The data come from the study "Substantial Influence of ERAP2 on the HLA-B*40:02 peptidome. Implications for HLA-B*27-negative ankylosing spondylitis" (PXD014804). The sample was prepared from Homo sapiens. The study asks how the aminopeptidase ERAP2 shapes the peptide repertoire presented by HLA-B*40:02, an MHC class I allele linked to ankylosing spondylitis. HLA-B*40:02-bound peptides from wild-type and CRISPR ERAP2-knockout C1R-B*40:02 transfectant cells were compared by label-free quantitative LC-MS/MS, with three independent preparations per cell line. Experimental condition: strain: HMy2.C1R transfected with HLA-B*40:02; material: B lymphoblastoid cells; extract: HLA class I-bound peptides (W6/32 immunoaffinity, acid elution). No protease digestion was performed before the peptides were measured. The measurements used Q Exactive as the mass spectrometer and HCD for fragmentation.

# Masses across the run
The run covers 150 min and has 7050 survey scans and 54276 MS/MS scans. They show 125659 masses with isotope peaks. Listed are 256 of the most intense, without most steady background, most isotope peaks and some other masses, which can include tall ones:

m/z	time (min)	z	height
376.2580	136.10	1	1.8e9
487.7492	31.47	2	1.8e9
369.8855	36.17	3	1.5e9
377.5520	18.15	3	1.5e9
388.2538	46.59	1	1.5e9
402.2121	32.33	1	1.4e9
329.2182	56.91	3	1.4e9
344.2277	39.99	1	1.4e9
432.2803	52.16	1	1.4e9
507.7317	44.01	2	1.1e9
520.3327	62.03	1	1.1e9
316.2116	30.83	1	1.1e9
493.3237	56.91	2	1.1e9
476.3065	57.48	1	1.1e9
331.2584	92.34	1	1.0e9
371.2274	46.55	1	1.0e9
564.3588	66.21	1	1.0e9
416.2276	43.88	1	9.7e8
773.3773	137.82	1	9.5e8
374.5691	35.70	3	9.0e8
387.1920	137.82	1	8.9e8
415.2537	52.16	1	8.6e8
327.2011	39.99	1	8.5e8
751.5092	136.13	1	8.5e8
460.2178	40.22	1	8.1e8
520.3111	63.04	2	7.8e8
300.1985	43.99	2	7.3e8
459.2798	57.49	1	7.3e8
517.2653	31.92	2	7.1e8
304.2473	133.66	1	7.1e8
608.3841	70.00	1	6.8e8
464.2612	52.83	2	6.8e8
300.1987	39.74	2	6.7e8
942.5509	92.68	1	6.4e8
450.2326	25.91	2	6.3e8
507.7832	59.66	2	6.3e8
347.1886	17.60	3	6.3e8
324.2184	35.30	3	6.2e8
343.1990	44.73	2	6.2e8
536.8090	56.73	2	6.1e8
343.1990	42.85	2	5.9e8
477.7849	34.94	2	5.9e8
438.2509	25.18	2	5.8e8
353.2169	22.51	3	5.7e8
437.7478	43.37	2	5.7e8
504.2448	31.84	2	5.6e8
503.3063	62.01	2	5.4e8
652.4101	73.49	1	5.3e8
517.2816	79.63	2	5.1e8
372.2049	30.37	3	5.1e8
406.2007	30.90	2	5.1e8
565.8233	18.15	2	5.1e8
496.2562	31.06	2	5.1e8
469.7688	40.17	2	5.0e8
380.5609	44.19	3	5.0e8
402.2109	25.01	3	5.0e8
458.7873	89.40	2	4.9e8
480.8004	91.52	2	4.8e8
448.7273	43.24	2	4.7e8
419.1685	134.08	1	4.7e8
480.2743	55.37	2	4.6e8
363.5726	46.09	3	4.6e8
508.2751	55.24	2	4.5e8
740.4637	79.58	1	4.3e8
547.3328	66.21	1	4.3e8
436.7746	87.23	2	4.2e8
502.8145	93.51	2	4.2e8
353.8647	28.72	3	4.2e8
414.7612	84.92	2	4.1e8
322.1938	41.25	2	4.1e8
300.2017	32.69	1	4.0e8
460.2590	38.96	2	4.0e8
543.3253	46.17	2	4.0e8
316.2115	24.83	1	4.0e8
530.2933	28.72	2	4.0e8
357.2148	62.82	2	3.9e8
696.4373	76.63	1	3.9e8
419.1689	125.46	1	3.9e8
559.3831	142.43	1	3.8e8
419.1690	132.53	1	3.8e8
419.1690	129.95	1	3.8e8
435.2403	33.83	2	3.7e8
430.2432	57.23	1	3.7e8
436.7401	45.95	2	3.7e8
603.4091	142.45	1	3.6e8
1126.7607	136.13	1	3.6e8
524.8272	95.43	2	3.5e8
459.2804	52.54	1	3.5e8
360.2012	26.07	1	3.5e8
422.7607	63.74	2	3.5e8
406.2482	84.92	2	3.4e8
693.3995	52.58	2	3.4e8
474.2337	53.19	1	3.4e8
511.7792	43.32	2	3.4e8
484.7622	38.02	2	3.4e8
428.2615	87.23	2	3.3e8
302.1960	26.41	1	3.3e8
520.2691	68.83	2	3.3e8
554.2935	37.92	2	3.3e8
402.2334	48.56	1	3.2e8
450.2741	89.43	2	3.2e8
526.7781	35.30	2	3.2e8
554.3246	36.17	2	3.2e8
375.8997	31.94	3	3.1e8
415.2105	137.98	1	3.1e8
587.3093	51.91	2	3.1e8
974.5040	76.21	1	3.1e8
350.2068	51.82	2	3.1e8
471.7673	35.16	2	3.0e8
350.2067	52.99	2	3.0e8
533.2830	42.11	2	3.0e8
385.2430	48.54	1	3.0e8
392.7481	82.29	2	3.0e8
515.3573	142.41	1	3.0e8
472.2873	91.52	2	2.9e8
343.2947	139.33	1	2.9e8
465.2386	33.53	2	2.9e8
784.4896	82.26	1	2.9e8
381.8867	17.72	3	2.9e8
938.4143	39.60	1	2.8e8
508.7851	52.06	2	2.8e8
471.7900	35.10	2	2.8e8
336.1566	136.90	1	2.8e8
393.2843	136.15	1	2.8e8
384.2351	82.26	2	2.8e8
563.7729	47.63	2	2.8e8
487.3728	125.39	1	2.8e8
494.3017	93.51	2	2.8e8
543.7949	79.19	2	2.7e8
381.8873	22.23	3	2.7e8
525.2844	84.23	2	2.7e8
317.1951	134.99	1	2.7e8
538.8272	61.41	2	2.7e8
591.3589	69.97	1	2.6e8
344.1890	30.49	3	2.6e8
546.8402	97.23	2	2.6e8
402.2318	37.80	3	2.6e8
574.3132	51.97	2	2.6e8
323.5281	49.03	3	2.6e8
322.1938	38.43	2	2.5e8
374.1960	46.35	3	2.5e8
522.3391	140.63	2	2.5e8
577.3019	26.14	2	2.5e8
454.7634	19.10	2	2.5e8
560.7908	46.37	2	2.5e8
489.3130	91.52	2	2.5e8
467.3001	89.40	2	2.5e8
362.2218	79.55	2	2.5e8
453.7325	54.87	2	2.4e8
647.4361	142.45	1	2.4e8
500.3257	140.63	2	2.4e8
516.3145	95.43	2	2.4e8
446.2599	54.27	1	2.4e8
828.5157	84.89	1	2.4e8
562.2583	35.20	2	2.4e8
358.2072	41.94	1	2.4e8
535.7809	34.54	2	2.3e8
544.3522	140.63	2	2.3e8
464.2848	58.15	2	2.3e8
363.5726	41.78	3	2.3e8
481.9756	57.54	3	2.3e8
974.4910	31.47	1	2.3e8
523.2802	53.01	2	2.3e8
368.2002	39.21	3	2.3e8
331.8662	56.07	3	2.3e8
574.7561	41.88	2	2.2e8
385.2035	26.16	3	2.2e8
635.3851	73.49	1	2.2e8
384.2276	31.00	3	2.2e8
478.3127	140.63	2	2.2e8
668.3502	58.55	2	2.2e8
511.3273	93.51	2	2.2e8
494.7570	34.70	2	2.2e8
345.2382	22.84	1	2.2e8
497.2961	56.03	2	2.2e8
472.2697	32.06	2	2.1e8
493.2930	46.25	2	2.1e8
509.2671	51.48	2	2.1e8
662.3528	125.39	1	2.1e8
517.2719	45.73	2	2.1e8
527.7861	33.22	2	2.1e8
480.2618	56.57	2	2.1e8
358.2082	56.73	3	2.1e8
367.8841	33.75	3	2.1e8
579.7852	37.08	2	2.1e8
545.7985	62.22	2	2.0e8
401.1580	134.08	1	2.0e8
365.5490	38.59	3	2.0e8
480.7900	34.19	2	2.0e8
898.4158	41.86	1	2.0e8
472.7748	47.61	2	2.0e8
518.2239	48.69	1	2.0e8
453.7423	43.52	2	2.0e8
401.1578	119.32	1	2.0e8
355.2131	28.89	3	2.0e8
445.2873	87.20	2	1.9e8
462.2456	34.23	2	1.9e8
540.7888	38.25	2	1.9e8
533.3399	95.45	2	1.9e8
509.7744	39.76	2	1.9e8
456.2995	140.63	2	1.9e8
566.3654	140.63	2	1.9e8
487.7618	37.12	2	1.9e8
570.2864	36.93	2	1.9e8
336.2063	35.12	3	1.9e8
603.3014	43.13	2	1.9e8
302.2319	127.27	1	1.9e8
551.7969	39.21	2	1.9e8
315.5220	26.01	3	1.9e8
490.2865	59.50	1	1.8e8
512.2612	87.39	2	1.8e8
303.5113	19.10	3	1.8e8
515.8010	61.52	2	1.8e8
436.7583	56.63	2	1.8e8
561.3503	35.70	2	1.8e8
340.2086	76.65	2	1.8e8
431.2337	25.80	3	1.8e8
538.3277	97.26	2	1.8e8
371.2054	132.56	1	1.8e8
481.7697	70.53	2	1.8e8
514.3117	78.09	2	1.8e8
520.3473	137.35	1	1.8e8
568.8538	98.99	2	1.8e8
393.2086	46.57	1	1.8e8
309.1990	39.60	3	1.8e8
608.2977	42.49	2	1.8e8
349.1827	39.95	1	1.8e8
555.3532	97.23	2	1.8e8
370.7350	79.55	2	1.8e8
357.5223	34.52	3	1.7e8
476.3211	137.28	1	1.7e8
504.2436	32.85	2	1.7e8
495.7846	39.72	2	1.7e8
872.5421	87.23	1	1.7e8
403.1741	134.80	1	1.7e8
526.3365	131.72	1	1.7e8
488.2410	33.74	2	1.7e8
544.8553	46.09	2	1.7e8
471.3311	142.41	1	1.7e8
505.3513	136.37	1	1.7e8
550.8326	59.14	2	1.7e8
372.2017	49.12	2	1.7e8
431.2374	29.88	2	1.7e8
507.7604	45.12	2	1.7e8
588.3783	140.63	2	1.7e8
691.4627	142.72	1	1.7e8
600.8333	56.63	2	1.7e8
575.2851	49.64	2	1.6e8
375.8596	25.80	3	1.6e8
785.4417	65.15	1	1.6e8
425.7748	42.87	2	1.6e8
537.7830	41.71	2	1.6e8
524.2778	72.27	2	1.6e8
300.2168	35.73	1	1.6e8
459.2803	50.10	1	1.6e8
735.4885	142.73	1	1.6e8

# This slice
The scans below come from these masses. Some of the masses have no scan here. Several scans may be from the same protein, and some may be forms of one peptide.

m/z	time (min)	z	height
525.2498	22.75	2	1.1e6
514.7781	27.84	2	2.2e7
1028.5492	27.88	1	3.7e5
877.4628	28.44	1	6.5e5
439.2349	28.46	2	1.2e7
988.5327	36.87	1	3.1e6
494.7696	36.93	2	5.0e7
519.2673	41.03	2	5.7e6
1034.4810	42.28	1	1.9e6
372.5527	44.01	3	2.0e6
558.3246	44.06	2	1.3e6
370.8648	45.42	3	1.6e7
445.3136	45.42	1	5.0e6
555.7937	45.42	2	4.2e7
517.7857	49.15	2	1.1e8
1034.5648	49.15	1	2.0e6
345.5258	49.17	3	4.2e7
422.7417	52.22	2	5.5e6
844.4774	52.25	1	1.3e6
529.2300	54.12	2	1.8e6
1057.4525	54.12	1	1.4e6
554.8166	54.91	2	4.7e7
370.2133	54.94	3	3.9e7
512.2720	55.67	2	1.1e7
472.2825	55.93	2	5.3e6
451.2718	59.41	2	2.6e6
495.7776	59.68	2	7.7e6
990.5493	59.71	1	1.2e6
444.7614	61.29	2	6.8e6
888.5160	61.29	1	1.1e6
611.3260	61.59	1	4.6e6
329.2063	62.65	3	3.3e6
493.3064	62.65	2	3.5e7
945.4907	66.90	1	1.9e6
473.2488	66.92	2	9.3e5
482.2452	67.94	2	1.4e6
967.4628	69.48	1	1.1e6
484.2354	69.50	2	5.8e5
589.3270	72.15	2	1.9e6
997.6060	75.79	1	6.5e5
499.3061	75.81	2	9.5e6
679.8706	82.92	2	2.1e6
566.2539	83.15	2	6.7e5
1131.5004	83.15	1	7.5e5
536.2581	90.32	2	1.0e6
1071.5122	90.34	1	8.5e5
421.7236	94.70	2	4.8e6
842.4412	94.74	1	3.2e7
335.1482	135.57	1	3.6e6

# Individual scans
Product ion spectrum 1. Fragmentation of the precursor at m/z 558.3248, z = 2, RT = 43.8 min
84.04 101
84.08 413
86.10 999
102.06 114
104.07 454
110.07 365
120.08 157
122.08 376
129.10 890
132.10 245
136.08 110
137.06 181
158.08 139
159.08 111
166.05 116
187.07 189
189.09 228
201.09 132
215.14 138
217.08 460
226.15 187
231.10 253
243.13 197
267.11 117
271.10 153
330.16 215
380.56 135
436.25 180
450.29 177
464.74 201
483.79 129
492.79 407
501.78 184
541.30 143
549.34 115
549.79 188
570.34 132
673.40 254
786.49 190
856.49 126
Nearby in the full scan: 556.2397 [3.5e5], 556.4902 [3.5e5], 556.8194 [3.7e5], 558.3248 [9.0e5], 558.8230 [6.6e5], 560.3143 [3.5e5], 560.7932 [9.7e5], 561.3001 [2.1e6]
Assignments: y1 132.10 | y5 673.40 | y6 786.49 | y7++ 450.29 | b2 217.08 | b3 330.16 | a2 189.09 | imm(E-H2O) 84.04 | imm(K-NH3) 84.08 | imm(L/I) 86.10 | imm(E) 102.06
Sequences that fit: {"SELLQEKRL": "high", "SEIIQTRGLV": "very low"}
Source protein: snRNA-activating protein complex subunit 4 (SNAPC4, Q5SXM2)

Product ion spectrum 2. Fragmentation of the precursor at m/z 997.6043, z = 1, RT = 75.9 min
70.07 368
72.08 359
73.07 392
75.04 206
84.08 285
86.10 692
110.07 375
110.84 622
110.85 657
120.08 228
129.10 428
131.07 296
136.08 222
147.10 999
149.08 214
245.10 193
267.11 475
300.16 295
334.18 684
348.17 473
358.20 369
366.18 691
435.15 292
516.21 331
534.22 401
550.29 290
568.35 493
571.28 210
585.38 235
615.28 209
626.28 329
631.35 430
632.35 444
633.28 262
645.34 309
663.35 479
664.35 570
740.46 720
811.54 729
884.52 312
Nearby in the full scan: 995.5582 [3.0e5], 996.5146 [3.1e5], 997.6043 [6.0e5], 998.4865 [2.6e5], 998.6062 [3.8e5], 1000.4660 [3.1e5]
Assignments: y5 585.38 | y7 811.54 | b3 300.16 | y5-NH3 568.35 | imm(P) 70.07 | imm(L/I) 86.10
Sequences that fit: {"GEIIPRSIL": "moderate", "ADILSPRLI": "very low"}
Source protein: DNA damage-binding protein 1 (DDB1, Q16531), if the peptide is right

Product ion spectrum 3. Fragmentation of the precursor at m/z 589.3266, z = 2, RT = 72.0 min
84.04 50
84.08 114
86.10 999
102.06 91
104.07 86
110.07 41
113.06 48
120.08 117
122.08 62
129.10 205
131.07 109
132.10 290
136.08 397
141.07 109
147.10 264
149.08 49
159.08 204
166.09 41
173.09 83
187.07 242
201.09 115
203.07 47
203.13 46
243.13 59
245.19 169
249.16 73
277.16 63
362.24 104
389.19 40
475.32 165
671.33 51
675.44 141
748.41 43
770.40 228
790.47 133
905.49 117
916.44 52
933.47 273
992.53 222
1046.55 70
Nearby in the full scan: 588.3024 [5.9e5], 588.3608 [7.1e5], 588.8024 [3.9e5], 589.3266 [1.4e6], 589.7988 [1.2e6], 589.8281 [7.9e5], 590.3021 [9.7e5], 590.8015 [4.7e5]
Assignments: y1 132.10 | y2 245.19 | b6 671.33 | b7 770.40 | b8 933.47 | b9 1046.55 | b8-NH3 916.44 | EI internal 243.13 | YL-CO internal 249.16 | YL internal 277.16 | imm(E-H2O) 84.04 | imm(K-NH3) 84.08 | imm(L/I) 86.10 | imm(E) 102.06 | imm(Y) 136.08
Sequences that fit: {"KEIENGVYLI": "high"}
Source protein: Protein odr-4 homolog (ODR4, Q5SWX8)

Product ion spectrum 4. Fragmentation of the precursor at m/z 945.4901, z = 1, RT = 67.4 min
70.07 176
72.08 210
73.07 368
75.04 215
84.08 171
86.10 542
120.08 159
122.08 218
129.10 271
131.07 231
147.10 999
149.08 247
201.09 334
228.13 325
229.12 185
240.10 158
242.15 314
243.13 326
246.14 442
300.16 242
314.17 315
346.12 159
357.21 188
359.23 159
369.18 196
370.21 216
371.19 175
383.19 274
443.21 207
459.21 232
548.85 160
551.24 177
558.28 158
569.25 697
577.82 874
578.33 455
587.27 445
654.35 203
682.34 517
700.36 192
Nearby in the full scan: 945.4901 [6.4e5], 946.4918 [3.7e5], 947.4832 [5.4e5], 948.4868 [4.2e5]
Assignments: y2 246.14 | y3 359.23 | b2 201.09 | b3 314.17 | b4 443.21 | b6 587.27 | b7 700.36 | y2-H2O 228.13 | b6-H2O 569.25 | b7-H2O 682.34 | LEG internal 300.16 | imm(V) 72.08 | imm(L/I) 86.10
Sequences that fit: {"AELEGSIQV": "very high"}
Source protein: Protein LTV1 homolog (LTV1, Q96GA3)

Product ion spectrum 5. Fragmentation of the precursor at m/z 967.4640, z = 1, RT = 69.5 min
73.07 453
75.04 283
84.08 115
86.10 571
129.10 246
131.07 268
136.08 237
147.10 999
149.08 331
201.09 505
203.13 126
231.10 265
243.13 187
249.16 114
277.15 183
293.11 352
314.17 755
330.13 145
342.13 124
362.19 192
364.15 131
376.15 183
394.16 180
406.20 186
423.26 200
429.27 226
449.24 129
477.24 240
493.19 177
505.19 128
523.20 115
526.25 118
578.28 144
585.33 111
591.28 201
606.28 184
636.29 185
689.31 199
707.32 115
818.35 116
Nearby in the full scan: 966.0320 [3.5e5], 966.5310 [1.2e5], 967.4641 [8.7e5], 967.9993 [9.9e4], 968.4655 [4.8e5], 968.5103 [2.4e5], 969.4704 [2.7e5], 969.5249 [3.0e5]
Assignments: y3 362.19 | b2 201.09 | b3 314.17 | b4 477.24 | b5 606.28 | b6 707.32 | y2-H2O 243.13 | y5-H2O 636.29 | b6-H2O 689.31 | b7-H2O 818.35 | a4 449.24 | a5 578.28 | YET-H2O internal 376.15 | YET internal 394.16 | EIY internal 406.20 | YETE internal 523.20 | imm(L/I) 86.10 | imm(Y) 136.08
Sequences that fit: {"AEIYETEL": "very high"}
Source protein: Alpha-soluble NSF attachment protein (NAPA, P54920) (or a close relative)

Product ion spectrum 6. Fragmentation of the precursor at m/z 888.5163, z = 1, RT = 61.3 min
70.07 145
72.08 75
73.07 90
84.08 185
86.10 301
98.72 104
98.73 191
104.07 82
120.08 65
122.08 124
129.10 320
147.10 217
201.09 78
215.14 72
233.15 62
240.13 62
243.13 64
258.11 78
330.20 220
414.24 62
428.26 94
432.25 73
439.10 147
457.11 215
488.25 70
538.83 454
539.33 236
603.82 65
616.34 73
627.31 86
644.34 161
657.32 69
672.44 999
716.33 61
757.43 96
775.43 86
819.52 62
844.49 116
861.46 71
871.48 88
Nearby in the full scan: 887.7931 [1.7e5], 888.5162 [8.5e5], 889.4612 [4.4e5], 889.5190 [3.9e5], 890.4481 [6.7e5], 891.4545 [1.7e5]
Assignments: y6 672.44 | b6 644.34 | b7 757.43 | b6-NH3 627.31 | a6 616.34 | prec-NH3 871.48 | imm(L/I) 86.10
Sequences that fit: {"TDISARIL": "high"}
Source protein: DNA damage-binding protein 1 (DDB1, Q16531)

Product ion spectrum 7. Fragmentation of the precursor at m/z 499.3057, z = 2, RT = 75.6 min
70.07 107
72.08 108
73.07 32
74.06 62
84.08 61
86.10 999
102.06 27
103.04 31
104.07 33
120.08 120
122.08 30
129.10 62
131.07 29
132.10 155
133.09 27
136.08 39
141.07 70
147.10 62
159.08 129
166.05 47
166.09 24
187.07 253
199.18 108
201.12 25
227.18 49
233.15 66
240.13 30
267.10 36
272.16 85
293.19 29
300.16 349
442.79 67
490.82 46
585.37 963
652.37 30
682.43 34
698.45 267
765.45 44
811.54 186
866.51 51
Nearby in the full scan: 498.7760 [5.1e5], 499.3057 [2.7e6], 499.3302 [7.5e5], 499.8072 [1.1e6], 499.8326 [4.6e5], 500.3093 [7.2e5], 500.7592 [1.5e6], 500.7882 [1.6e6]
Assignments: y1 132.10 | y5 585.37 | y5++ 293.19 | y6 698.45 | y7 811.54 | b2 187.07 | b3 300.16 | b8 866.51 | y2-H2O 227.18 | a2 159.08 | a3 272.16 | SI internal 201.12 | imm(P) 70.07 | imm(L/I) 86.10 | imm(E) 102.06
Sequences that fit: {"GEIIPRSIL": "high"}
Source protein: DNA damage-binding protein 1 (DDB1, Q16531)

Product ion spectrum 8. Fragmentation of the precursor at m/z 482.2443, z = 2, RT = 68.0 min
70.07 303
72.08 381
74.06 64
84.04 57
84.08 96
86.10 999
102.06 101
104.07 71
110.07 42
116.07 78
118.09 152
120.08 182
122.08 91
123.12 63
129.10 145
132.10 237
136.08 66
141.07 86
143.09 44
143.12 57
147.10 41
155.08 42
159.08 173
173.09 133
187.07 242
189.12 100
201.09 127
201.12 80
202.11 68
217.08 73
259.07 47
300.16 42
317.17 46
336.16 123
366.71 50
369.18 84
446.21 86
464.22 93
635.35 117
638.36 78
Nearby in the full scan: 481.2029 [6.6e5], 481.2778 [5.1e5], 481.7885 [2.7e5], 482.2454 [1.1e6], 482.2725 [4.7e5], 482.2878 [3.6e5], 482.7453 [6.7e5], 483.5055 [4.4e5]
Assignments: y1 132.10 | y2 189.12 | y3 336.16 | y4 464.22 | b2 187.07 | b3 300.16 | y4-H2O 446.21 | b4-H2O 369.18 | a2 159.08 | IS internal 201.12 | imm(E-H2O) 84.04 | imm(L/I) 86.10 | imm(E) 102.06
Sequences that fit: {"GEISIQM[Oxidation]GI": "very high"}
Source protein: Transportin-1 (TNPO1, Q92973)

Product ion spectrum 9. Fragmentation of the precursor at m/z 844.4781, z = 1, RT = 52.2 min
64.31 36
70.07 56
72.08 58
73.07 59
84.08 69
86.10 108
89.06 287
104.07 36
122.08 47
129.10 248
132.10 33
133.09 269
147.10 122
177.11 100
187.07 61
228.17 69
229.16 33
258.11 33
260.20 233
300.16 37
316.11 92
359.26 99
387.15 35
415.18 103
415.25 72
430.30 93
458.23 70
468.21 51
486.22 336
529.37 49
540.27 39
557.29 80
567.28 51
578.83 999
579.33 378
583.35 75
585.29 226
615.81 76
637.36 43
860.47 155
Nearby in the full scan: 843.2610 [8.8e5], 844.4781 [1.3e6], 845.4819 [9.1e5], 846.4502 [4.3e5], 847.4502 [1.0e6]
Assignments: y1 132.10 | y2 260.20 | y3 359.26 | y4 430.30 | y5 529.37 | b2 187.07 | b3 316.11 | b4 415.18 | b5 486.22 | b6 585.29 | b5-H2O 468.21 | b6-H2O 567.28 | a5 458.23 | a6 557.29 | EVA internal 300.16 | imm(V) 72.08 | imm(K-NH3) 84.08 | imm(L/I) 86.10
Sequences that fit: {"GEEVAVKI": "low", "GEEVAVKL": "low"}
Source protein: Leucine-rich repeat serine/threonine-protein kinase 2 (LRRK2, Q5S007) (or a close relative)

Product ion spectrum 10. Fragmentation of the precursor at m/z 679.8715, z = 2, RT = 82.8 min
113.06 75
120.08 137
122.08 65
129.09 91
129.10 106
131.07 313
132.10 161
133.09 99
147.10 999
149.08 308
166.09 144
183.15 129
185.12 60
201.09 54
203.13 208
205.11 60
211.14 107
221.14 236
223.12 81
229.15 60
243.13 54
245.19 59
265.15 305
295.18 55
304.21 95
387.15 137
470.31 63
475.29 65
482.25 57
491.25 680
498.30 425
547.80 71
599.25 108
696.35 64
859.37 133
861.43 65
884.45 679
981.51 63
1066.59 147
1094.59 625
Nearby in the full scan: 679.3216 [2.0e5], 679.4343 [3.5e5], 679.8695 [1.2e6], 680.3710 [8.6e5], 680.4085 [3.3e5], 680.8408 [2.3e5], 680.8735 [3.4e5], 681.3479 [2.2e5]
Assignments: y1 166.09 | y2 265.15 | y4 475.29 | y8 861.43 | b4 498.30 | b8 884.45 | b9 981.51 | b9++ 491.25 | b10 1094.59 | b10++ 547.80 | b9-H2O++ 482.25 | a4 470.31 | a10 1066.59 | PI-CO internal 183.15 | PI internal 211.14 | EL internal 243.13 | PSSD internal 387.15 | imm(F) 120.08
Sequences that fit: {"RELVPSSDPIVF": "high"}
Source protein: Ribosomal RNA small subunit methyltransferase NEP1 (EMG1, Q92979)

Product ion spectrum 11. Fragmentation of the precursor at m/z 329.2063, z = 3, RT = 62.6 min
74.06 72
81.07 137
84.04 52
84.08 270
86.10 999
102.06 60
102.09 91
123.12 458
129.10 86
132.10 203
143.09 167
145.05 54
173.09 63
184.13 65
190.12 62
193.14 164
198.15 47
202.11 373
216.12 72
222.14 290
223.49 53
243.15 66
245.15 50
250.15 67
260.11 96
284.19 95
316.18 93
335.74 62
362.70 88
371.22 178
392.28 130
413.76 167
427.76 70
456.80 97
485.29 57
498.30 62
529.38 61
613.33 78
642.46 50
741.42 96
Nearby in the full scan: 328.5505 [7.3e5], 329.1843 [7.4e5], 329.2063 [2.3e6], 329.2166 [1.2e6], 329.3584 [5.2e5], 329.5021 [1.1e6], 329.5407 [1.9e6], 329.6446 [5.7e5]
Assignments: y1 132.10 | b6 741.42 | b6++ 371.22 | b7++ 427.76 | b6-NH3++ 362.70 | LRVE internal 498.30 | imm(E-H2O) 84.04 | imm(K-NH3) 84.08 | imm(L/I) 86.10 | imm(E) 102.06
Sequences that fit: {"KDLRVELL": "high"}
Source protein: DNA damage-binding protein 1 (DDB1, Q16531)

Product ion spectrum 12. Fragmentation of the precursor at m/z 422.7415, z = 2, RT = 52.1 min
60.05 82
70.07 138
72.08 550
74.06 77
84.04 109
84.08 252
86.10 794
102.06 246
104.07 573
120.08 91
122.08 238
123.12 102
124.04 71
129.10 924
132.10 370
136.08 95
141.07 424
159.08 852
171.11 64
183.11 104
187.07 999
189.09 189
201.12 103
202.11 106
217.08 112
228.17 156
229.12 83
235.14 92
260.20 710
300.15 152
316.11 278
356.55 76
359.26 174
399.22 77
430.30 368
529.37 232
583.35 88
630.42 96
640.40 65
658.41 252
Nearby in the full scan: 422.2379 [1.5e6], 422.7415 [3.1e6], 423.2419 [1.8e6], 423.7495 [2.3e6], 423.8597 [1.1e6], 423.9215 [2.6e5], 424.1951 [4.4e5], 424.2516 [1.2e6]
Assignments: y1 132.10 | y2 260.20 | y3 359.26 | y4 430.30 | y5 529.37 | y6 658.41 | b2 187.07 | b3 316.11 | y6-H2O 640.40 | a2 159.08 | VA internal 171.11 | EV-CO internal 201.12 | VK internal 228.17 | EV internal 229.12 | EVA internal 300.15 | EVAV internal 399.22 | imm(V) 72.08 | imm(E-H2O) 84.04 | imm(K-NH3) 84.08 | imm(L/I) 86.10 | imm(E) 102.06
Sequences that fit: {"GEEVAVKI": "low", "GEEVAVKL": "low"}
Source protein: Leucine-rich repeat serine/threonine-protein kinase 2 (LRRK2, Q5S007) (or a close relative)

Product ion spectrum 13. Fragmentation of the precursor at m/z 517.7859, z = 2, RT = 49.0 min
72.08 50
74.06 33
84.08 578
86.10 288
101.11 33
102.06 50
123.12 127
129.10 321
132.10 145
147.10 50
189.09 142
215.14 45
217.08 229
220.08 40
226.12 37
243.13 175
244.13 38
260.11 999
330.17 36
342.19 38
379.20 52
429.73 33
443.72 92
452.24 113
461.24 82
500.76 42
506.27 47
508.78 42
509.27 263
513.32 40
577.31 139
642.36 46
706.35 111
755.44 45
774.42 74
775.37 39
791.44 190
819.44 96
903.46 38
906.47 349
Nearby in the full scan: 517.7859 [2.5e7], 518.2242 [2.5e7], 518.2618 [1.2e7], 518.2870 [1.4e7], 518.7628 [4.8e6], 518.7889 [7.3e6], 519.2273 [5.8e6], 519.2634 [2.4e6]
Assignments: y1 132.10 | y6 791.44 | y7 906.47 | b2 244.13 | b6 774.42 | b7 903.46 | b7++ 452.24 | y2-H2O 243.13 | b2-H2O 226.12 | b6-NH3++ 379.20 | b7-NH3++ 443.72 | a1 101.11 | prec-H2O++ 508.78 | prec-NH3++ 509.27 | imm(V) 72.08 | imm(K-NH3) 84.08 | imm(L/I) 86.10 | imm(E) 102.06
Sequences that fit: {"KDFRVQEL": "very high"}
Source protein: Nuclear transcription factor Y subunit gamma (NFYC, Q13952)

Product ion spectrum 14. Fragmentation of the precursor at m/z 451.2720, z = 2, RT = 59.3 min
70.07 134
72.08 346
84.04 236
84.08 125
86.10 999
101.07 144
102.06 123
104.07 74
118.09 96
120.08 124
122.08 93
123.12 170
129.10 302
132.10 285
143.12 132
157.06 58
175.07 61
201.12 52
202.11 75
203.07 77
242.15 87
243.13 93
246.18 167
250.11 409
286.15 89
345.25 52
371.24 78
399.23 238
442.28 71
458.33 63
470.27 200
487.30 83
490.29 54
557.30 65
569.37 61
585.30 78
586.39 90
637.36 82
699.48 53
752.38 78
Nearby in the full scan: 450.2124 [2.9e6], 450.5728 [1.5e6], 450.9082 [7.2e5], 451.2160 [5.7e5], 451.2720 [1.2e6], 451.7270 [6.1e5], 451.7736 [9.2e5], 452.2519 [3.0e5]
Assignments: y1 118.09 | y2 246.18 | y3 345.25 | y4 458.33 | y5 586.39 | y6 699.48 | b2 203.07 | b5 557.30 | y5-NH3 569.37 | a2 175.07 | IQ internal 242.15 | imm(V) 72.08 | imm(Q-NH3) 84.04 | imm(K-NH3) 84.08 | imm(L/I) 86.10 | imm(Q) 101.07
Sequences that fit: {"SDIQIVKV": "very high"}
Source protein: Zinc finger and BTB domain-containing protein 26 (ZBTB26, Q9HCK0)

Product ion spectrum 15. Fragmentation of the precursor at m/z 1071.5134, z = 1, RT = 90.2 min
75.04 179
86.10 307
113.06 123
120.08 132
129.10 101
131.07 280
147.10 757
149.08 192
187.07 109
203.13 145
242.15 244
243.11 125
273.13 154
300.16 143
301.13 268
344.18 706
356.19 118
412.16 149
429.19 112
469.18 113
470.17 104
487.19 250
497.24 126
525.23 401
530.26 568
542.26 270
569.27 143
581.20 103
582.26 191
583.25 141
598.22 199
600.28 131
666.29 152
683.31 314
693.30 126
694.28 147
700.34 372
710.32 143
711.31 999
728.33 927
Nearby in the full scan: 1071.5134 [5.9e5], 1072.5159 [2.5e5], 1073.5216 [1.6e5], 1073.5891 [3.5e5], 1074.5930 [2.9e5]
Assignments: y3 344.18 | y4 530.26 | b2 187.07 | b3 300.16 | b5 542.26 | b6 728.33 | b5-NH3 525.23 | b6-H2O 710.32 | b6-NH3 711.31 | a6 700.34 | LQ internal 242.15 | QN internal 243.11 | NW-CO internal 273.13 | NW internal 301.13 | LQN internal 356.19 | QNW internal 429.19 | imm(L/I) 86.10
Sequences that fit: {"GELQNWPDL": "very high"}
Source protein: Transportin-1 (TNPO1, Q92973)

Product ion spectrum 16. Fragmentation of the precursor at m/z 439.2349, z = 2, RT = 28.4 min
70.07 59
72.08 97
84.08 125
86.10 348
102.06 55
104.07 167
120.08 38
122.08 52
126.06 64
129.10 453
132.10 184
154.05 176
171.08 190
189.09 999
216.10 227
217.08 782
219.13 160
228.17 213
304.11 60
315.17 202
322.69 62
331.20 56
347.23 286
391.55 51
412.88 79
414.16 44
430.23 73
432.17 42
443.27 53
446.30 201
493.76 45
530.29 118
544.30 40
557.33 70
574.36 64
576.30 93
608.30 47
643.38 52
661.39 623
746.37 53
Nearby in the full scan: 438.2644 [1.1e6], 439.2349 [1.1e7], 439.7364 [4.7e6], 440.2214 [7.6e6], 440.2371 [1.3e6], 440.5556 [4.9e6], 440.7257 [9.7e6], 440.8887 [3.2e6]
Assignments: y1 132.10 | y2 219.13 | y3 347.23 | y4 446.30 | y5 574.36 | y6 661.39 | y6++ 331.20 | b2 217.08 | b3 304.11 | b4 432.17 | b7 746.37 | y5-NH3 557.33 | y6-H2O 643.38 | y6-NH3++ 322.69 | b4-H2O 414.16 | a2 189.09 | prec-H2O++ 430.23 | SQ internal 216.10 | VK internal 228.17 | SQV internal 315.17 | imm(V) 72.08 | imm(K-NH3) 84.08 | imm(L/I) 86.10 | imm(E) 102.06
Sequences that fit: {"SESQVKSL": "very high"}
Source protein: Serine/threonine-protein phosphatase 2A catalytic subunit alpha isoform (PPP2CA, P67775)

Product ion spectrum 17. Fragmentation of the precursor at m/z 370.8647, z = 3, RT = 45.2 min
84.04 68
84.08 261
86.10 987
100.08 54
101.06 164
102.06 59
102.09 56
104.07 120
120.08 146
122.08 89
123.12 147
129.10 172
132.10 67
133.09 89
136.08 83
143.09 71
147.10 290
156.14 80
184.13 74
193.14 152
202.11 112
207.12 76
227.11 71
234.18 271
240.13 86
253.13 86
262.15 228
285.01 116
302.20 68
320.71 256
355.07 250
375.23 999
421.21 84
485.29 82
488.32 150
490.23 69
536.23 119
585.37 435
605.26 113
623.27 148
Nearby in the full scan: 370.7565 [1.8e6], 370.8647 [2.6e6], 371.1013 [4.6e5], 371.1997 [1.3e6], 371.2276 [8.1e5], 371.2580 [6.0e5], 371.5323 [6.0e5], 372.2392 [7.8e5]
Assignments: y1 132.10 | y3 375.23 | y4 488.32 | b3 421.21 | b4 536.23 | b5 623.27 | b2-H2O 240.13 | b5-H2O 605.26 | imm(E-H2O) 84.04 | imm(K-NH3) 84.08 | imm(L/I) 86.10 | imm(E) 102.06 | imm(Y) 136.08
Sequences that fit: {"KEYDSISRL": "very high"}
Source protein: Alpha-soluble NSF attachment protein (NAPA, P54920)

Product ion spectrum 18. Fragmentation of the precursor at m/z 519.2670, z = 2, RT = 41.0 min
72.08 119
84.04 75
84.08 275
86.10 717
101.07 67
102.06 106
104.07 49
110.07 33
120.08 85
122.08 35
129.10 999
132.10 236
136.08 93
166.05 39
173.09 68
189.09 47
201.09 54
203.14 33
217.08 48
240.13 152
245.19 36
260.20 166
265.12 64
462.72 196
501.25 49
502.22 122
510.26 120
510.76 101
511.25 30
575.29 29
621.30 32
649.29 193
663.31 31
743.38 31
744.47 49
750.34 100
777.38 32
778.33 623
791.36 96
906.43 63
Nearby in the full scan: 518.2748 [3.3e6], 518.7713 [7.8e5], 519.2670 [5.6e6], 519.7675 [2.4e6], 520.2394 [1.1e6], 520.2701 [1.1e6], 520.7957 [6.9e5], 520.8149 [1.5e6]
Assignments: y1 132.10 | y2 260.20 | b4 502.22 | b5 649.29 | b6 778.33 | b7 906.43 | a5 621.30 | a6 750.34 | prec-H2O++ 510.26 | prec-NH3++ 510.76 | ES-CO internal 189.09 | ES internal 217.08 | imm(E-H2O) 84.04 | imm(K-NH3) 84.08 | imm(L/I) 86.10 | imm(E) 102.06 | imm(F) 120.08
Sequences that fit: {"RESEFEKL": "very high"}
Source protein: FACT complex subunit SSRP1 (SSRP1, Q08945)

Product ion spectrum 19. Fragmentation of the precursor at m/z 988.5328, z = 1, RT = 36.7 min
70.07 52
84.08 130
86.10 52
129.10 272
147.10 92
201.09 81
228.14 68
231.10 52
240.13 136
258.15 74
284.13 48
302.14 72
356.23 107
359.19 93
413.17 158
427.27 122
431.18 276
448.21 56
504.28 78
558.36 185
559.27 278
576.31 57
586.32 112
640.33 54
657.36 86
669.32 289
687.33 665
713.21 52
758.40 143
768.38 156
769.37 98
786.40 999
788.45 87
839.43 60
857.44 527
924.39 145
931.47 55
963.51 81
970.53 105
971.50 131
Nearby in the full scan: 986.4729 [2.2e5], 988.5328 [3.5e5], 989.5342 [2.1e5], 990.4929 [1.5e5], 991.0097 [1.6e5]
Assignments: y5 558.36 | y7 788.45 | b2 201.09 | b3 302.14 | b4 431.18 | b5 559.27 | b6 687.33 | b7 786.40 | b8 857.44 | b4-H2O 413.17 | b6-H2O 669.32 | b7-H2O 768.38 | b7-NH3 769.37 | b8-H2O 839.43 | a7 758.40 | prec-H2O 970.53 | prec-NH3 971.50 | QV internal 228.14 | ET internal 231.10 | EK-H2O internal 240.13 | EK internal 258.15 | KQV internal 356.23 | TEK internal 359.19 | KQVA internal 427.27 | imm(K-NH3) 84.08 | imm(L/I) 86.10
Sequences that fit: {"AETEKQVAL": "very high"}
Source protein: FH1/FH2 domain-containing protein 1 (FHOD1, Q9Y613)

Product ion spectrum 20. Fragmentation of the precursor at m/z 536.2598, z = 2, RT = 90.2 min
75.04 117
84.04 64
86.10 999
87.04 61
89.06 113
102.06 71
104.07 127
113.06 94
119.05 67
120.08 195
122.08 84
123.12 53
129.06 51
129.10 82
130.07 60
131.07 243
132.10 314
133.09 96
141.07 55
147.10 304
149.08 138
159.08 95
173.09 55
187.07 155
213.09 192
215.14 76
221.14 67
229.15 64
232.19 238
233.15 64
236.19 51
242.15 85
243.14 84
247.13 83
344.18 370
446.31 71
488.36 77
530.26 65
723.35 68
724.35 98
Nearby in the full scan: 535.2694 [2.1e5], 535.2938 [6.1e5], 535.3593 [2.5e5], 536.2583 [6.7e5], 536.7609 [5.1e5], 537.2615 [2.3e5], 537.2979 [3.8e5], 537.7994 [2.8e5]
Same neutral mass as scan 15, at another charge and at about the same time. Shared peaks include that scan's b2, y3 and y4.
Assignments: y1 132.10 | y2 247.13 | y3 344.18 | y4 530.26 | b2 187.07 | a2 159.08 | imm(E-H2O) 84.04 | imm(L/I) 86.10 | imm(E) 102.06
Sequences that fit: {"GELQNWPDL": "very high"}
Source protein: Transportin-1 (TNPO1, Q92973)

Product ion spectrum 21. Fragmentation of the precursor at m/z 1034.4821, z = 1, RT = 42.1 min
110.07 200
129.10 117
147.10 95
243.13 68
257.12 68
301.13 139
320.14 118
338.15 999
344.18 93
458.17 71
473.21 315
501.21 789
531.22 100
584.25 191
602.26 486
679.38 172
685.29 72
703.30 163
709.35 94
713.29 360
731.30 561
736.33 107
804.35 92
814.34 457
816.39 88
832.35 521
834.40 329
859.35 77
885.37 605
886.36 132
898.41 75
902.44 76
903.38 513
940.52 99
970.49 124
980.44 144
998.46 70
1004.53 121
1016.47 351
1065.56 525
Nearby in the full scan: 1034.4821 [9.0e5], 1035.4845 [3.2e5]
Assignments: b2 243.13 | b6 703.30 | b7 832.35 | b8 903.38 | b6-H2O 685.29 | b7-H2O 814.34 | b8-H2O 885.37 | b8-NH3 886.36 | prec-H2O 1016.47
Sequences that fit: {"LEQQGM[Oxidation]EAL": "high"}
Source protein: FH1/FH2 domain-containing protein 1 (FHOD1, Q9Y613)
Probable co-eluting peptide: AEHYTETAL (1+, m/z 1034.48): b3 338.15 | b4 501.21 | b5 602.26 | b6 731.30 | y7 834.40

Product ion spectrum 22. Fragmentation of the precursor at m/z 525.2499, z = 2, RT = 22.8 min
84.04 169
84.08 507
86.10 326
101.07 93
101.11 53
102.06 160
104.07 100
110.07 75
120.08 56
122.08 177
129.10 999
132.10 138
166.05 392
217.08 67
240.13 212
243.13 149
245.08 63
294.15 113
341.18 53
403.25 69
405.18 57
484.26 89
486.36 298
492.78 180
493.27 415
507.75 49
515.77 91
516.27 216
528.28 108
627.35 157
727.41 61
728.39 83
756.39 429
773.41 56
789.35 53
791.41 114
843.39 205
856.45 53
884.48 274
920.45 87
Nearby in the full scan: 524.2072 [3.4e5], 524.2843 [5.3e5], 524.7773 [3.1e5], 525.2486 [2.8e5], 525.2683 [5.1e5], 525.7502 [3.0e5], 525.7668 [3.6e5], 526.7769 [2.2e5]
Assignments: y1 132.10 | b3 405.18 | b6 789.35 | y2-H2O 243.13 | b2-H2O 240.13 | b3-CH4SO 341.18 | a1 101.11 | imm(E-H2O) 84.04 | imm(K-NH3) 84.08 | imm(L/I) 86.10 | imm(Q) 101.07 | imm(E) 102.06
Sequences that fit: {"KEM[Oxidation]QQQEL": "high"}
Source protein: Transcription initiation factor TFIID subunit 4 (TAF4, O00268)
Probable co-eluting peptide: REIEVEKM[Oxidation] (2+, m/z 525.27): y1 166.05 | y2 294.15 | b4 528.28 | b5 627.35 | b6 756.39 | b7 884.48

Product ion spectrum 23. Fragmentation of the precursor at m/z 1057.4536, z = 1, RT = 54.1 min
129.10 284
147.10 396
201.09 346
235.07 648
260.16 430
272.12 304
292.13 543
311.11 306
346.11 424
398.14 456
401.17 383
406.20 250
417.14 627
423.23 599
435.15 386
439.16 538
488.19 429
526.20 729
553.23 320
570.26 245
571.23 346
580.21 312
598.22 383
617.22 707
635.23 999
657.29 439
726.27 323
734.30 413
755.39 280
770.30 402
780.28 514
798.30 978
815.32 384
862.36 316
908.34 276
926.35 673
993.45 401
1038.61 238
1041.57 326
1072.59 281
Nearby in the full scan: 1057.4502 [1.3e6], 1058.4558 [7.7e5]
Assignments: y2 260.16 | y3 423.23 | y5 657.29 | b2 201.09 | b3 272.12 | b4 401.17 | b6 635.23 | b7 798.30 | b8 926.35 | y4-NH3 553.23 | b6-CH4SO 571.23 | b6-H2O 617.22 | b7-CH4SO 734.30 | b7-H2O 780.28 | b8-CH4SO 862.36 | b8-H2O 908.34 | a7 770.30 | prec-CH4SO 993.45 | SM[Oxidation] internal 235.07 | YQ internal 292.13 | M[Oxidation]Y internal 311.11 | SM[Oxidation]Y internal 398.14 | AESM[Oxidation] internal 435.15 | M[Oxidation]YQ internal 439.16 | SM[Oxidation]YQ internal 526.20
Sequences that fit: {"AEAESM[Oxidation]YQI": "very high"}
Source protein: Keratin, type II cytoskeletal 8 (KRT8, P05787) (or a close relative)

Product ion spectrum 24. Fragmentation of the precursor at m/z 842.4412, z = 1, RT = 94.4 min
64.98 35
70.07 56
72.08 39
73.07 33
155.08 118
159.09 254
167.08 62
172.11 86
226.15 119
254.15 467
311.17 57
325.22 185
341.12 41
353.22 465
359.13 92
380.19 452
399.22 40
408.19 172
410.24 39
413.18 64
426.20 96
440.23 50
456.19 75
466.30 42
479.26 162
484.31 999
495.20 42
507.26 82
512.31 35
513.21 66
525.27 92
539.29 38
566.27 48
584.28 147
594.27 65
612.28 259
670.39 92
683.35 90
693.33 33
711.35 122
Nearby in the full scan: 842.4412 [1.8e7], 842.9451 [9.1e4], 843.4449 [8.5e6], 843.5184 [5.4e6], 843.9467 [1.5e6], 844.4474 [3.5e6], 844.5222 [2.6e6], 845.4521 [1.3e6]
Assignments: y5 484.31 | y6 670.39 | b3 359.13 | b4 456.19 | b5 513.21 | b6 612.28 | b7 711.35 | b5-H2O 495.20 | b6-H2O 594.27 | b7-H2O 693.33 | a6 584.28 | a7 683.35 | PGV internal 254.15 | PGVV internal 353.22 | WPGV internal 440.23 | imm(P) 70.07 | imm(V) 72.08 | imm(W) 159.09
Sequences that fit: {"GDWPGVVL": "very high"}
Source protein: Prolyl 3-hydroxylase 1 (P3H1, Q32P28)

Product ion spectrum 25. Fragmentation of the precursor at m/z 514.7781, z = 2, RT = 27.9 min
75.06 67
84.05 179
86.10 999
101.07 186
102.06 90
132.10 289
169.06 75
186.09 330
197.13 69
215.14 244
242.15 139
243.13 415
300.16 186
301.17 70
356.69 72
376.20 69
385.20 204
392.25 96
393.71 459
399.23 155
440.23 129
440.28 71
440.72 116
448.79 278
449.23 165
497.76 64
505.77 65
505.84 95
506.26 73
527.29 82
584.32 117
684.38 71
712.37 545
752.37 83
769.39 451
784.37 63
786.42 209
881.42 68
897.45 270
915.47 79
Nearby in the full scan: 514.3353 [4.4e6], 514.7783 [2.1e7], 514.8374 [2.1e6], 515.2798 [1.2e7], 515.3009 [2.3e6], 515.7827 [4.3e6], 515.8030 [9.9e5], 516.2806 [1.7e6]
Assignments: y1 132.10 | y7 786.42 | y7++ 393.71 | y8 915.47 | b2 243.13 | b3 399.23 | b5 584.32 | b6 712.37 | b6++ 356.69 | b7 769.39 | b7++ 385.20 | b8 897.45 | b8++ 449.23 | y2-H2O 242.15 | y3-NH3 300.16 | b7-NH3 752.37 | b7-H2O++ 376.20 | b8-H2O++ 440.23 | b8-NH3++ 440.72 | a2 215.14 | a6 684.38 | prec-H2O++ 505.77 | prec-NH3++ 506.26 | QG internal 186.09 | imm(E-H2O) 84.05 | imm(L/I) 86.10 | imm(Q) 101.07 | imm(E) 102.06
Sequences that fit: {"LERQGQGQL": "very high"}
Source protein: DNA damage-binding protein 1 (DDB1, Q16531)

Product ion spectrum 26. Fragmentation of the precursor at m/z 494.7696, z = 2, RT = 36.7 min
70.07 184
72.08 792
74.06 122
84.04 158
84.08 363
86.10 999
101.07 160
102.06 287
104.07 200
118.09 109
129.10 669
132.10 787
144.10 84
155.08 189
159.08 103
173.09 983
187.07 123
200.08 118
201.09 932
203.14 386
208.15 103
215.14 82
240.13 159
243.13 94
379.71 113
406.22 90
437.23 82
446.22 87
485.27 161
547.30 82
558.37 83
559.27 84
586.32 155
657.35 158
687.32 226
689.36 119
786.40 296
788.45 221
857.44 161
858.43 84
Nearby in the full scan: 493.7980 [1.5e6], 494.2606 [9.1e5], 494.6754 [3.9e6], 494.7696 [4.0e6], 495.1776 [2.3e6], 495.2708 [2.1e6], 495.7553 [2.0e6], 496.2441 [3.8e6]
The same neutral mass as scan 19, at another charge and at about the same time. Shared peaks include that scan's b2, b5, b7, b8 and y7.
Assignments: y1 132.10 | y2 203.14 | y7 788.45 | b2 201.09 | b5 559.27 | b7 786.40 | b8 857.44 | a2 173.09 | EKQV internal 485.27 | imm(V) 72.08 | imm(T) 74.06 | imm(E-H2O) 84.04 | imm(K-NH3) 84.08 | imm(L/I) 86.10 | imm(Q) 101.07 | imm(E) 102.06
Sequences that fit: {"AETEKQVAL": "very high"}
Source protein: FH1/FH2 domain-containing protein 1 (FHOD1, Q9Y613)

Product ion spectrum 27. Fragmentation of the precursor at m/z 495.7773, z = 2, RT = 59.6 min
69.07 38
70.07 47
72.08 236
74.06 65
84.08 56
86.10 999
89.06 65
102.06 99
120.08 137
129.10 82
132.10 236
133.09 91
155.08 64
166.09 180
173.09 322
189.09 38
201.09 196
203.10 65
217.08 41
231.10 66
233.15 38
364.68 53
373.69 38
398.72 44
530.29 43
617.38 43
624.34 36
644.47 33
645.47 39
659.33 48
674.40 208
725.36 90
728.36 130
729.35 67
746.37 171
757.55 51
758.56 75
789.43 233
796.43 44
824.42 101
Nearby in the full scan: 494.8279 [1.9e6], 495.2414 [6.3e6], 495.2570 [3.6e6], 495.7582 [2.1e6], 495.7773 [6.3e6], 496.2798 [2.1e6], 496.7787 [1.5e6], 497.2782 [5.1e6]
Assignments: y1 132.10 | b2 217.08 | b6 659.33 | b7 746.37 | b7++ 373.69 | b7-H2O 728.36 | b7-H2O++ 364.68 | a2 189.09 | imm(K-NH3) 84.08 | imm(L/I) 86.10 | imm(E) 102.06
Sequences that fit: {"SEKSINSIL": "high"}
Source protein: COP9 signalosome complex subunit 2 (COPS2, P61201)

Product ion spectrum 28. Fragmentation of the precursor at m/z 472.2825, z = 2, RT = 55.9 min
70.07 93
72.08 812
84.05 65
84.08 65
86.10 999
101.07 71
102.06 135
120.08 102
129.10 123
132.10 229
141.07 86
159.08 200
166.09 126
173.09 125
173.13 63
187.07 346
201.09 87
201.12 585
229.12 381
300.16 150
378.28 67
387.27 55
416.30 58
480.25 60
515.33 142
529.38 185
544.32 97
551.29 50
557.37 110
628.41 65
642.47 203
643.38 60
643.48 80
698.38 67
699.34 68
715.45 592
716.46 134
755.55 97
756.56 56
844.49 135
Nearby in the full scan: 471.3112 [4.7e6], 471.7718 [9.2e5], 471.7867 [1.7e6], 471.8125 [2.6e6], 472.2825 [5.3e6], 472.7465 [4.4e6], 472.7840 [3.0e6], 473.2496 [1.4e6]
Assignments: y1 132.10 | y3 387.27 | y4 515.33 | y5 628.41 | y6 715.45 | y7 844.49 | b2 229.12 | a2 201.12 | imm(V) 72.08 | imm(E-H2O) 84.05 | imm(L/I) 86.10 | imm(Q) 101.07 | imm(E) 102.06
Sequences that fit: {"VESIQRVL": "high", "VEAEVKRL": "very low"}
Source protein: Prefoldin subunit 4 (PFDN4, Q9NQP4)

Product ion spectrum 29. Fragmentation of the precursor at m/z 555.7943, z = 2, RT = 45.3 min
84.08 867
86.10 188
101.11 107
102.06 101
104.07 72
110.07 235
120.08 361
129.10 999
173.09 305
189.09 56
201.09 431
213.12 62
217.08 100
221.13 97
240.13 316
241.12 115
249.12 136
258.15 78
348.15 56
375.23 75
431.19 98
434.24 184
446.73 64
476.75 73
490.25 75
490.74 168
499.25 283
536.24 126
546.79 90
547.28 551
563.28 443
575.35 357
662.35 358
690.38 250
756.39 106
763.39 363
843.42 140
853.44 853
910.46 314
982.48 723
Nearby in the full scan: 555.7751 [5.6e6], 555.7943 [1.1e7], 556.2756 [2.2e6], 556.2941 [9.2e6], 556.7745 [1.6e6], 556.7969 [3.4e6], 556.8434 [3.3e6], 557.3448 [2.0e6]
Assignments: y3 375.23 | y5 575.35 | y6 690.38 | y7 853.44 | y8 982.48 | b2 258.15 | b4 536.24 | b8++ 490.25 | b2-H2O 240.13 | b2-NH3 241.12 | a1 101.11 | prec-H2O++ 546.79 | prec-NH3++ 547.28 | imm(K-NH3) 84.08 | imm(L/I) 86.10 | imm(E) 102.06
Sequences that fit: {"KEYDSISRL": "very high"}
Source protein: Alpha-soluble NSF attachment protein (NAPA, P54920)
Probable co-eluting peptide: AEFTVETRSA (2+, m/z 555.77): b2 201.09 | b3 348.15 | y4 434.24 | y5 563.28 | y6 662.35 | y7 763.39 | y8 910.46

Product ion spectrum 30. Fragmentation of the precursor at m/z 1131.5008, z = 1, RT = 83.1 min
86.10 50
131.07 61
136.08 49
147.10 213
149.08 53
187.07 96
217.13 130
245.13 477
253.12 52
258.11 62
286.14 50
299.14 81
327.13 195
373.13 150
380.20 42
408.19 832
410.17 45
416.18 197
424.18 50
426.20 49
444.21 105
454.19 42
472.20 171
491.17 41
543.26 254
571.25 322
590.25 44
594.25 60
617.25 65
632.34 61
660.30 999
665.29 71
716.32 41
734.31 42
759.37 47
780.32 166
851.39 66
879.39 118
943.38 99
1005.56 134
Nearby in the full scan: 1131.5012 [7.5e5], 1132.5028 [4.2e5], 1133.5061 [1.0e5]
Assignments: y2 253.12 | y3 416.18 | y5 660.30 | y6 759.37 | b2 187.07 | b3 258.11 | b4 373.13 | b5 472.20 | b7 716.32 | b8 879.39 | b5-H2O 454.19 | a5 444.21 | a8 851.39 | ADV internal 286.14 | PFY internal 408.19 | PFYY internal 571.25 | imm(Y) 136.08
Sequences that fit: {"GEADVPFYYA": "very high"}
Source protein: ATP-dependent zinc metalloprotease YME1L1 (YME1L1, Q96TA2)

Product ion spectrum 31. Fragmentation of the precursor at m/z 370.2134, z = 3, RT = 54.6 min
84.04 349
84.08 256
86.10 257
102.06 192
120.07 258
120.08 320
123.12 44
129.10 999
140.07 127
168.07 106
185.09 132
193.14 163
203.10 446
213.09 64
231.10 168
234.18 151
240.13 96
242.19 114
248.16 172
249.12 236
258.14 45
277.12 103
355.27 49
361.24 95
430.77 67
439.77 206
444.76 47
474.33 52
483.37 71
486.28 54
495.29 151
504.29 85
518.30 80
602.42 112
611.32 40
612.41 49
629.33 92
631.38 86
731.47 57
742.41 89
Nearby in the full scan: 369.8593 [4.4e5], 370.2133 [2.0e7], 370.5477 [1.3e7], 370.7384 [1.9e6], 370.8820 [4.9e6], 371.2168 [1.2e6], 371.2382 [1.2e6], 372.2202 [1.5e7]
Assignments: y1 120.07 | y2 248.16 | y3 361.24 | y4 474.33 | y5 602.42 | y6 731.47 | y7++ 439.77 | y8++ 504.29 | b2 231.10 | b8++ 495.29 | y1-H2O 102.06 | y7-H2O++ 430.77 | b2-H2O 213.09 | b8-H2O++ 486.28 | a2 203.10 | EK-H2O internal 240.13 | KI internal 242.19 | EF-CO internal 249.12 | EK internal 258.14 | EF internal 277.12 | KIL internal 355.27 | KILK internal 483.37 | FEKI internal 518.30 | imm(E-H2O) 84.04 | imm(K-NH3) 84.08 | imm(L/I) 86.10 | imm(F) 120.08
Sequences that fit: {"TEFEKILKT": "very high"}
Source protein: COP9 signalosome complex subunit 2 (COPS2, P61201)

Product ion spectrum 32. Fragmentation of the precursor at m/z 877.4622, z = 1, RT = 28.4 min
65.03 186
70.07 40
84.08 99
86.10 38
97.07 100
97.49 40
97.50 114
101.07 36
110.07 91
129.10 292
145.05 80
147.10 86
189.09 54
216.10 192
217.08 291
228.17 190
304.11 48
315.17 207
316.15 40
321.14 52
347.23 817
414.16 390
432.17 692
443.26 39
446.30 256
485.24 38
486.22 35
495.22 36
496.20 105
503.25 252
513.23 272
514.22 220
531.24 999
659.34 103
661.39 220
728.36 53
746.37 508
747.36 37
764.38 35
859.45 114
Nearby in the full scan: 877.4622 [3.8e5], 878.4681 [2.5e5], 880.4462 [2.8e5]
The same neutral mass as scan 16, at another charge and at about the same time. The peaks in common include scan 16's b2, b3, b4, b7, y3, y4 and y6.
Assignments: y3 347.23 | y4 446.30 | y6 661.39 | b2 217.08 | b3 304.11 | b4 432.17 | b5 531.24 | b6 659.34 | b7 746.37 | b4-H2O 414.16 | b5-H2O 513.23 | b5-NH3 514.22 | b7-H2O 728.36 | a2 189.09 | a5 503.25 | prec-H2O 859.45 | SQ internal 216.10 | VK internal 228.17 | SQV internal 315.17 | SQVK internal 443.26 | imm(K-NH3) 84.08 | imm(L/I) 86.10 | imm(Q) 101.07
Sequences that fit: {"SESQVKSL": "very high"}
Source protein: Serine/threonine-protein phosphatase 2A catalytic subunit alpha isoform (PPP2CA, P67775)

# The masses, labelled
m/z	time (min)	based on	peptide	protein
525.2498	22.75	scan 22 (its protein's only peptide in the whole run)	KEM[Oxidation]QQQEL	TAF4 (rests on one peptide)
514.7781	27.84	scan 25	LERQGQGQL	DDB1
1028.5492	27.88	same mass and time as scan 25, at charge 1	LERQGQGQL	DDB1
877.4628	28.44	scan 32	SESQVKSL	PPP2CA
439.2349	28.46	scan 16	SESQVKSL	PPP2CA
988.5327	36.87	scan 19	AETEKQVAL	FHOD1
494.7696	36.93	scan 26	AETEKQVAL	FHOD1
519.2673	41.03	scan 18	RESEFEKL	SSRP1
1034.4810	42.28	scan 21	LEQQGM[Oxidation]EAL	FHOD1
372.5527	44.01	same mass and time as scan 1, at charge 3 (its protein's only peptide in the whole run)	SELLQEKRL	SNAPC4 (rests on one peptide)
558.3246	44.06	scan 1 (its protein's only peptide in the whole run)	SELLQEKRL	SNAPC4 (rests on one peptide)
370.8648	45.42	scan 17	KEYDSISRL	NAPA
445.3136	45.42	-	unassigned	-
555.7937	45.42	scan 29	KEYDSISRL	NAPA
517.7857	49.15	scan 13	KDFRVQEL	NFYC
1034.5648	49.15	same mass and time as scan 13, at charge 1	KDFRVQEL	NFYC
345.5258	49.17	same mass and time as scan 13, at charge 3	KDFRVQEL	NFYC
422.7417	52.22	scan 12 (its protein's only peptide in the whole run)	GEEVAVKI (I or L uncertain)	LRRK2 (or a close relative) (rests on one peptide)
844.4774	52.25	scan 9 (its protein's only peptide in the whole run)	GEEVAVKI (I or L uncertain)	LRRK2 (or a close relative) (rests on one peptide)
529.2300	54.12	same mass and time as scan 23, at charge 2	AEAESM[Oxidation]YQI	KRT8 (or a close relative)
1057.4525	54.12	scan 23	AEAESM[Oxidation]YQI	KRT8 (or a close relative)
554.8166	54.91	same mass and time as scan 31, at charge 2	TEFEKILKT	COPS2
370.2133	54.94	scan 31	TEFEKILKT	COPS2
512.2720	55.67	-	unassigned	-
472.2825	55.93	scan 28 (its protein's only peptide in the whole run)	VESIQRVL	PFDN4 (rests on one peptide)
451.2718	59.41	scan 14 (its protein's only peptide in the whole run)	SDIQIVKV	ZBTB26 (rests on one peptide)
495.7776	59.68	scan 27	SEKSINSIL	COPS2
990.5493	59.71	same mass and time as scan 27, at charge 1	SEKSINSIL	COPS2
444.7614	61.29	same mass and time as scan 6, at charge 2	TDISARIL	DDB1
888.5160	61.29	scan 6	TDISARIL	DDB1
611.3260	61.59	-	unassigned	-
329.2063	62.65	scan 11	KDLRVELL	DDB1
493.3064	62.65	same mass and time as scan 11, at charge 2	KDLRVELL	DDB1
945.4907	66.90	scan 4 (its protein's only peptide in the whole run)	AELEGSIQV	LTV1 (rests on one peptide)
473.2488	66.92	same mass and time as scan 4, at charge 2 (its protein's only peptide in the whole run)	AELEGSIQV	LTV1 (rests on one peptide)
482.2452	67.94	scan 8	GEISIQM[Oxidation]GI	TNPO1
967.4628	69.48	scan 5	AEIYETEL	NAPA (or a close relative)
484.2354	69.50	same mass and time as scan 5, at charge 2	AEIYETEL	NAPA (or a close relative)
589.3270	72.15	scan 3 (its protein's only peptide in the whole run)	KEIENGVYLI	ODR4 (rests on one peptide)
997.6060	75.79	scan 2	GEIIPRSIL (uncertain)	DDB1, if the peptide is right
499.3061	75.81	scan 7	GEIIPRSIL	DDB1
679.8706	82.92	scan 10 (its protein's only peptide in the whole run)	RELVPSSDPIVF	EMG1 (rests on one peptide)
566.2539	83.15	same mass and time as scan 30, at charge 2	GEADVPFYYA	YME1L1
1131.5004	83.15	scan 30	GEADVPFYYA	YME1L1
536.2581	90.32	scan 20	GELQNWPDL	TNPO1
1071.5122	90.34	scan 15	GELQNWPDL	TNPO1
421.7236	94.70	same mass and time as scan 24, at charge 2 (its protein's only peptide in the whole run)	GDWPGVVL	P3H1 (rests on one peptide)
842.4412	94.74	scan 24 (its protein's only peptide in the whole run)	GDWPGVVL	P3H1 (rests on one peptide)
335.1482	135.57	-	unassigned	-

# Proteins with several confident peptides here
- Scans 5, 17 and 29: 2 peptides of Alpha-soluble NSF attachment protein (NAPA, P54920). These scans cover residues 128-135 and 264-272 of its 295 residues. 1 of the peptides could also come from a close relative.
- Scans 6, 7, 11 and 25: 4 peptides of DNA damage-binding protein 1 (DDB1, Q16531). These scans cover residues 298-305, 367-375, 562-569 and 584-592 of its 1140 residues. Scan 2 may belong here too.
- Scans 8, 15 and 20: 2 peptides of Transportin-1 (TNPO1, Q92973). These scans cover residues 129-137 and 741-749 of its 898 residues.
- Scans 19, 21 and 26: 2 peptides of FH1/FH2 domain-containing protein 1 (FHOD1, Q9Y613). These scans cover residues 301-309 and 450-458 of its 1164 residues.
- Scans 27 and 31: 2 peptides of COP9 signalosome complex subunit 2 (COPS2, P61201). These scans cover residues 108-116 and 324-332 of its 443 residues.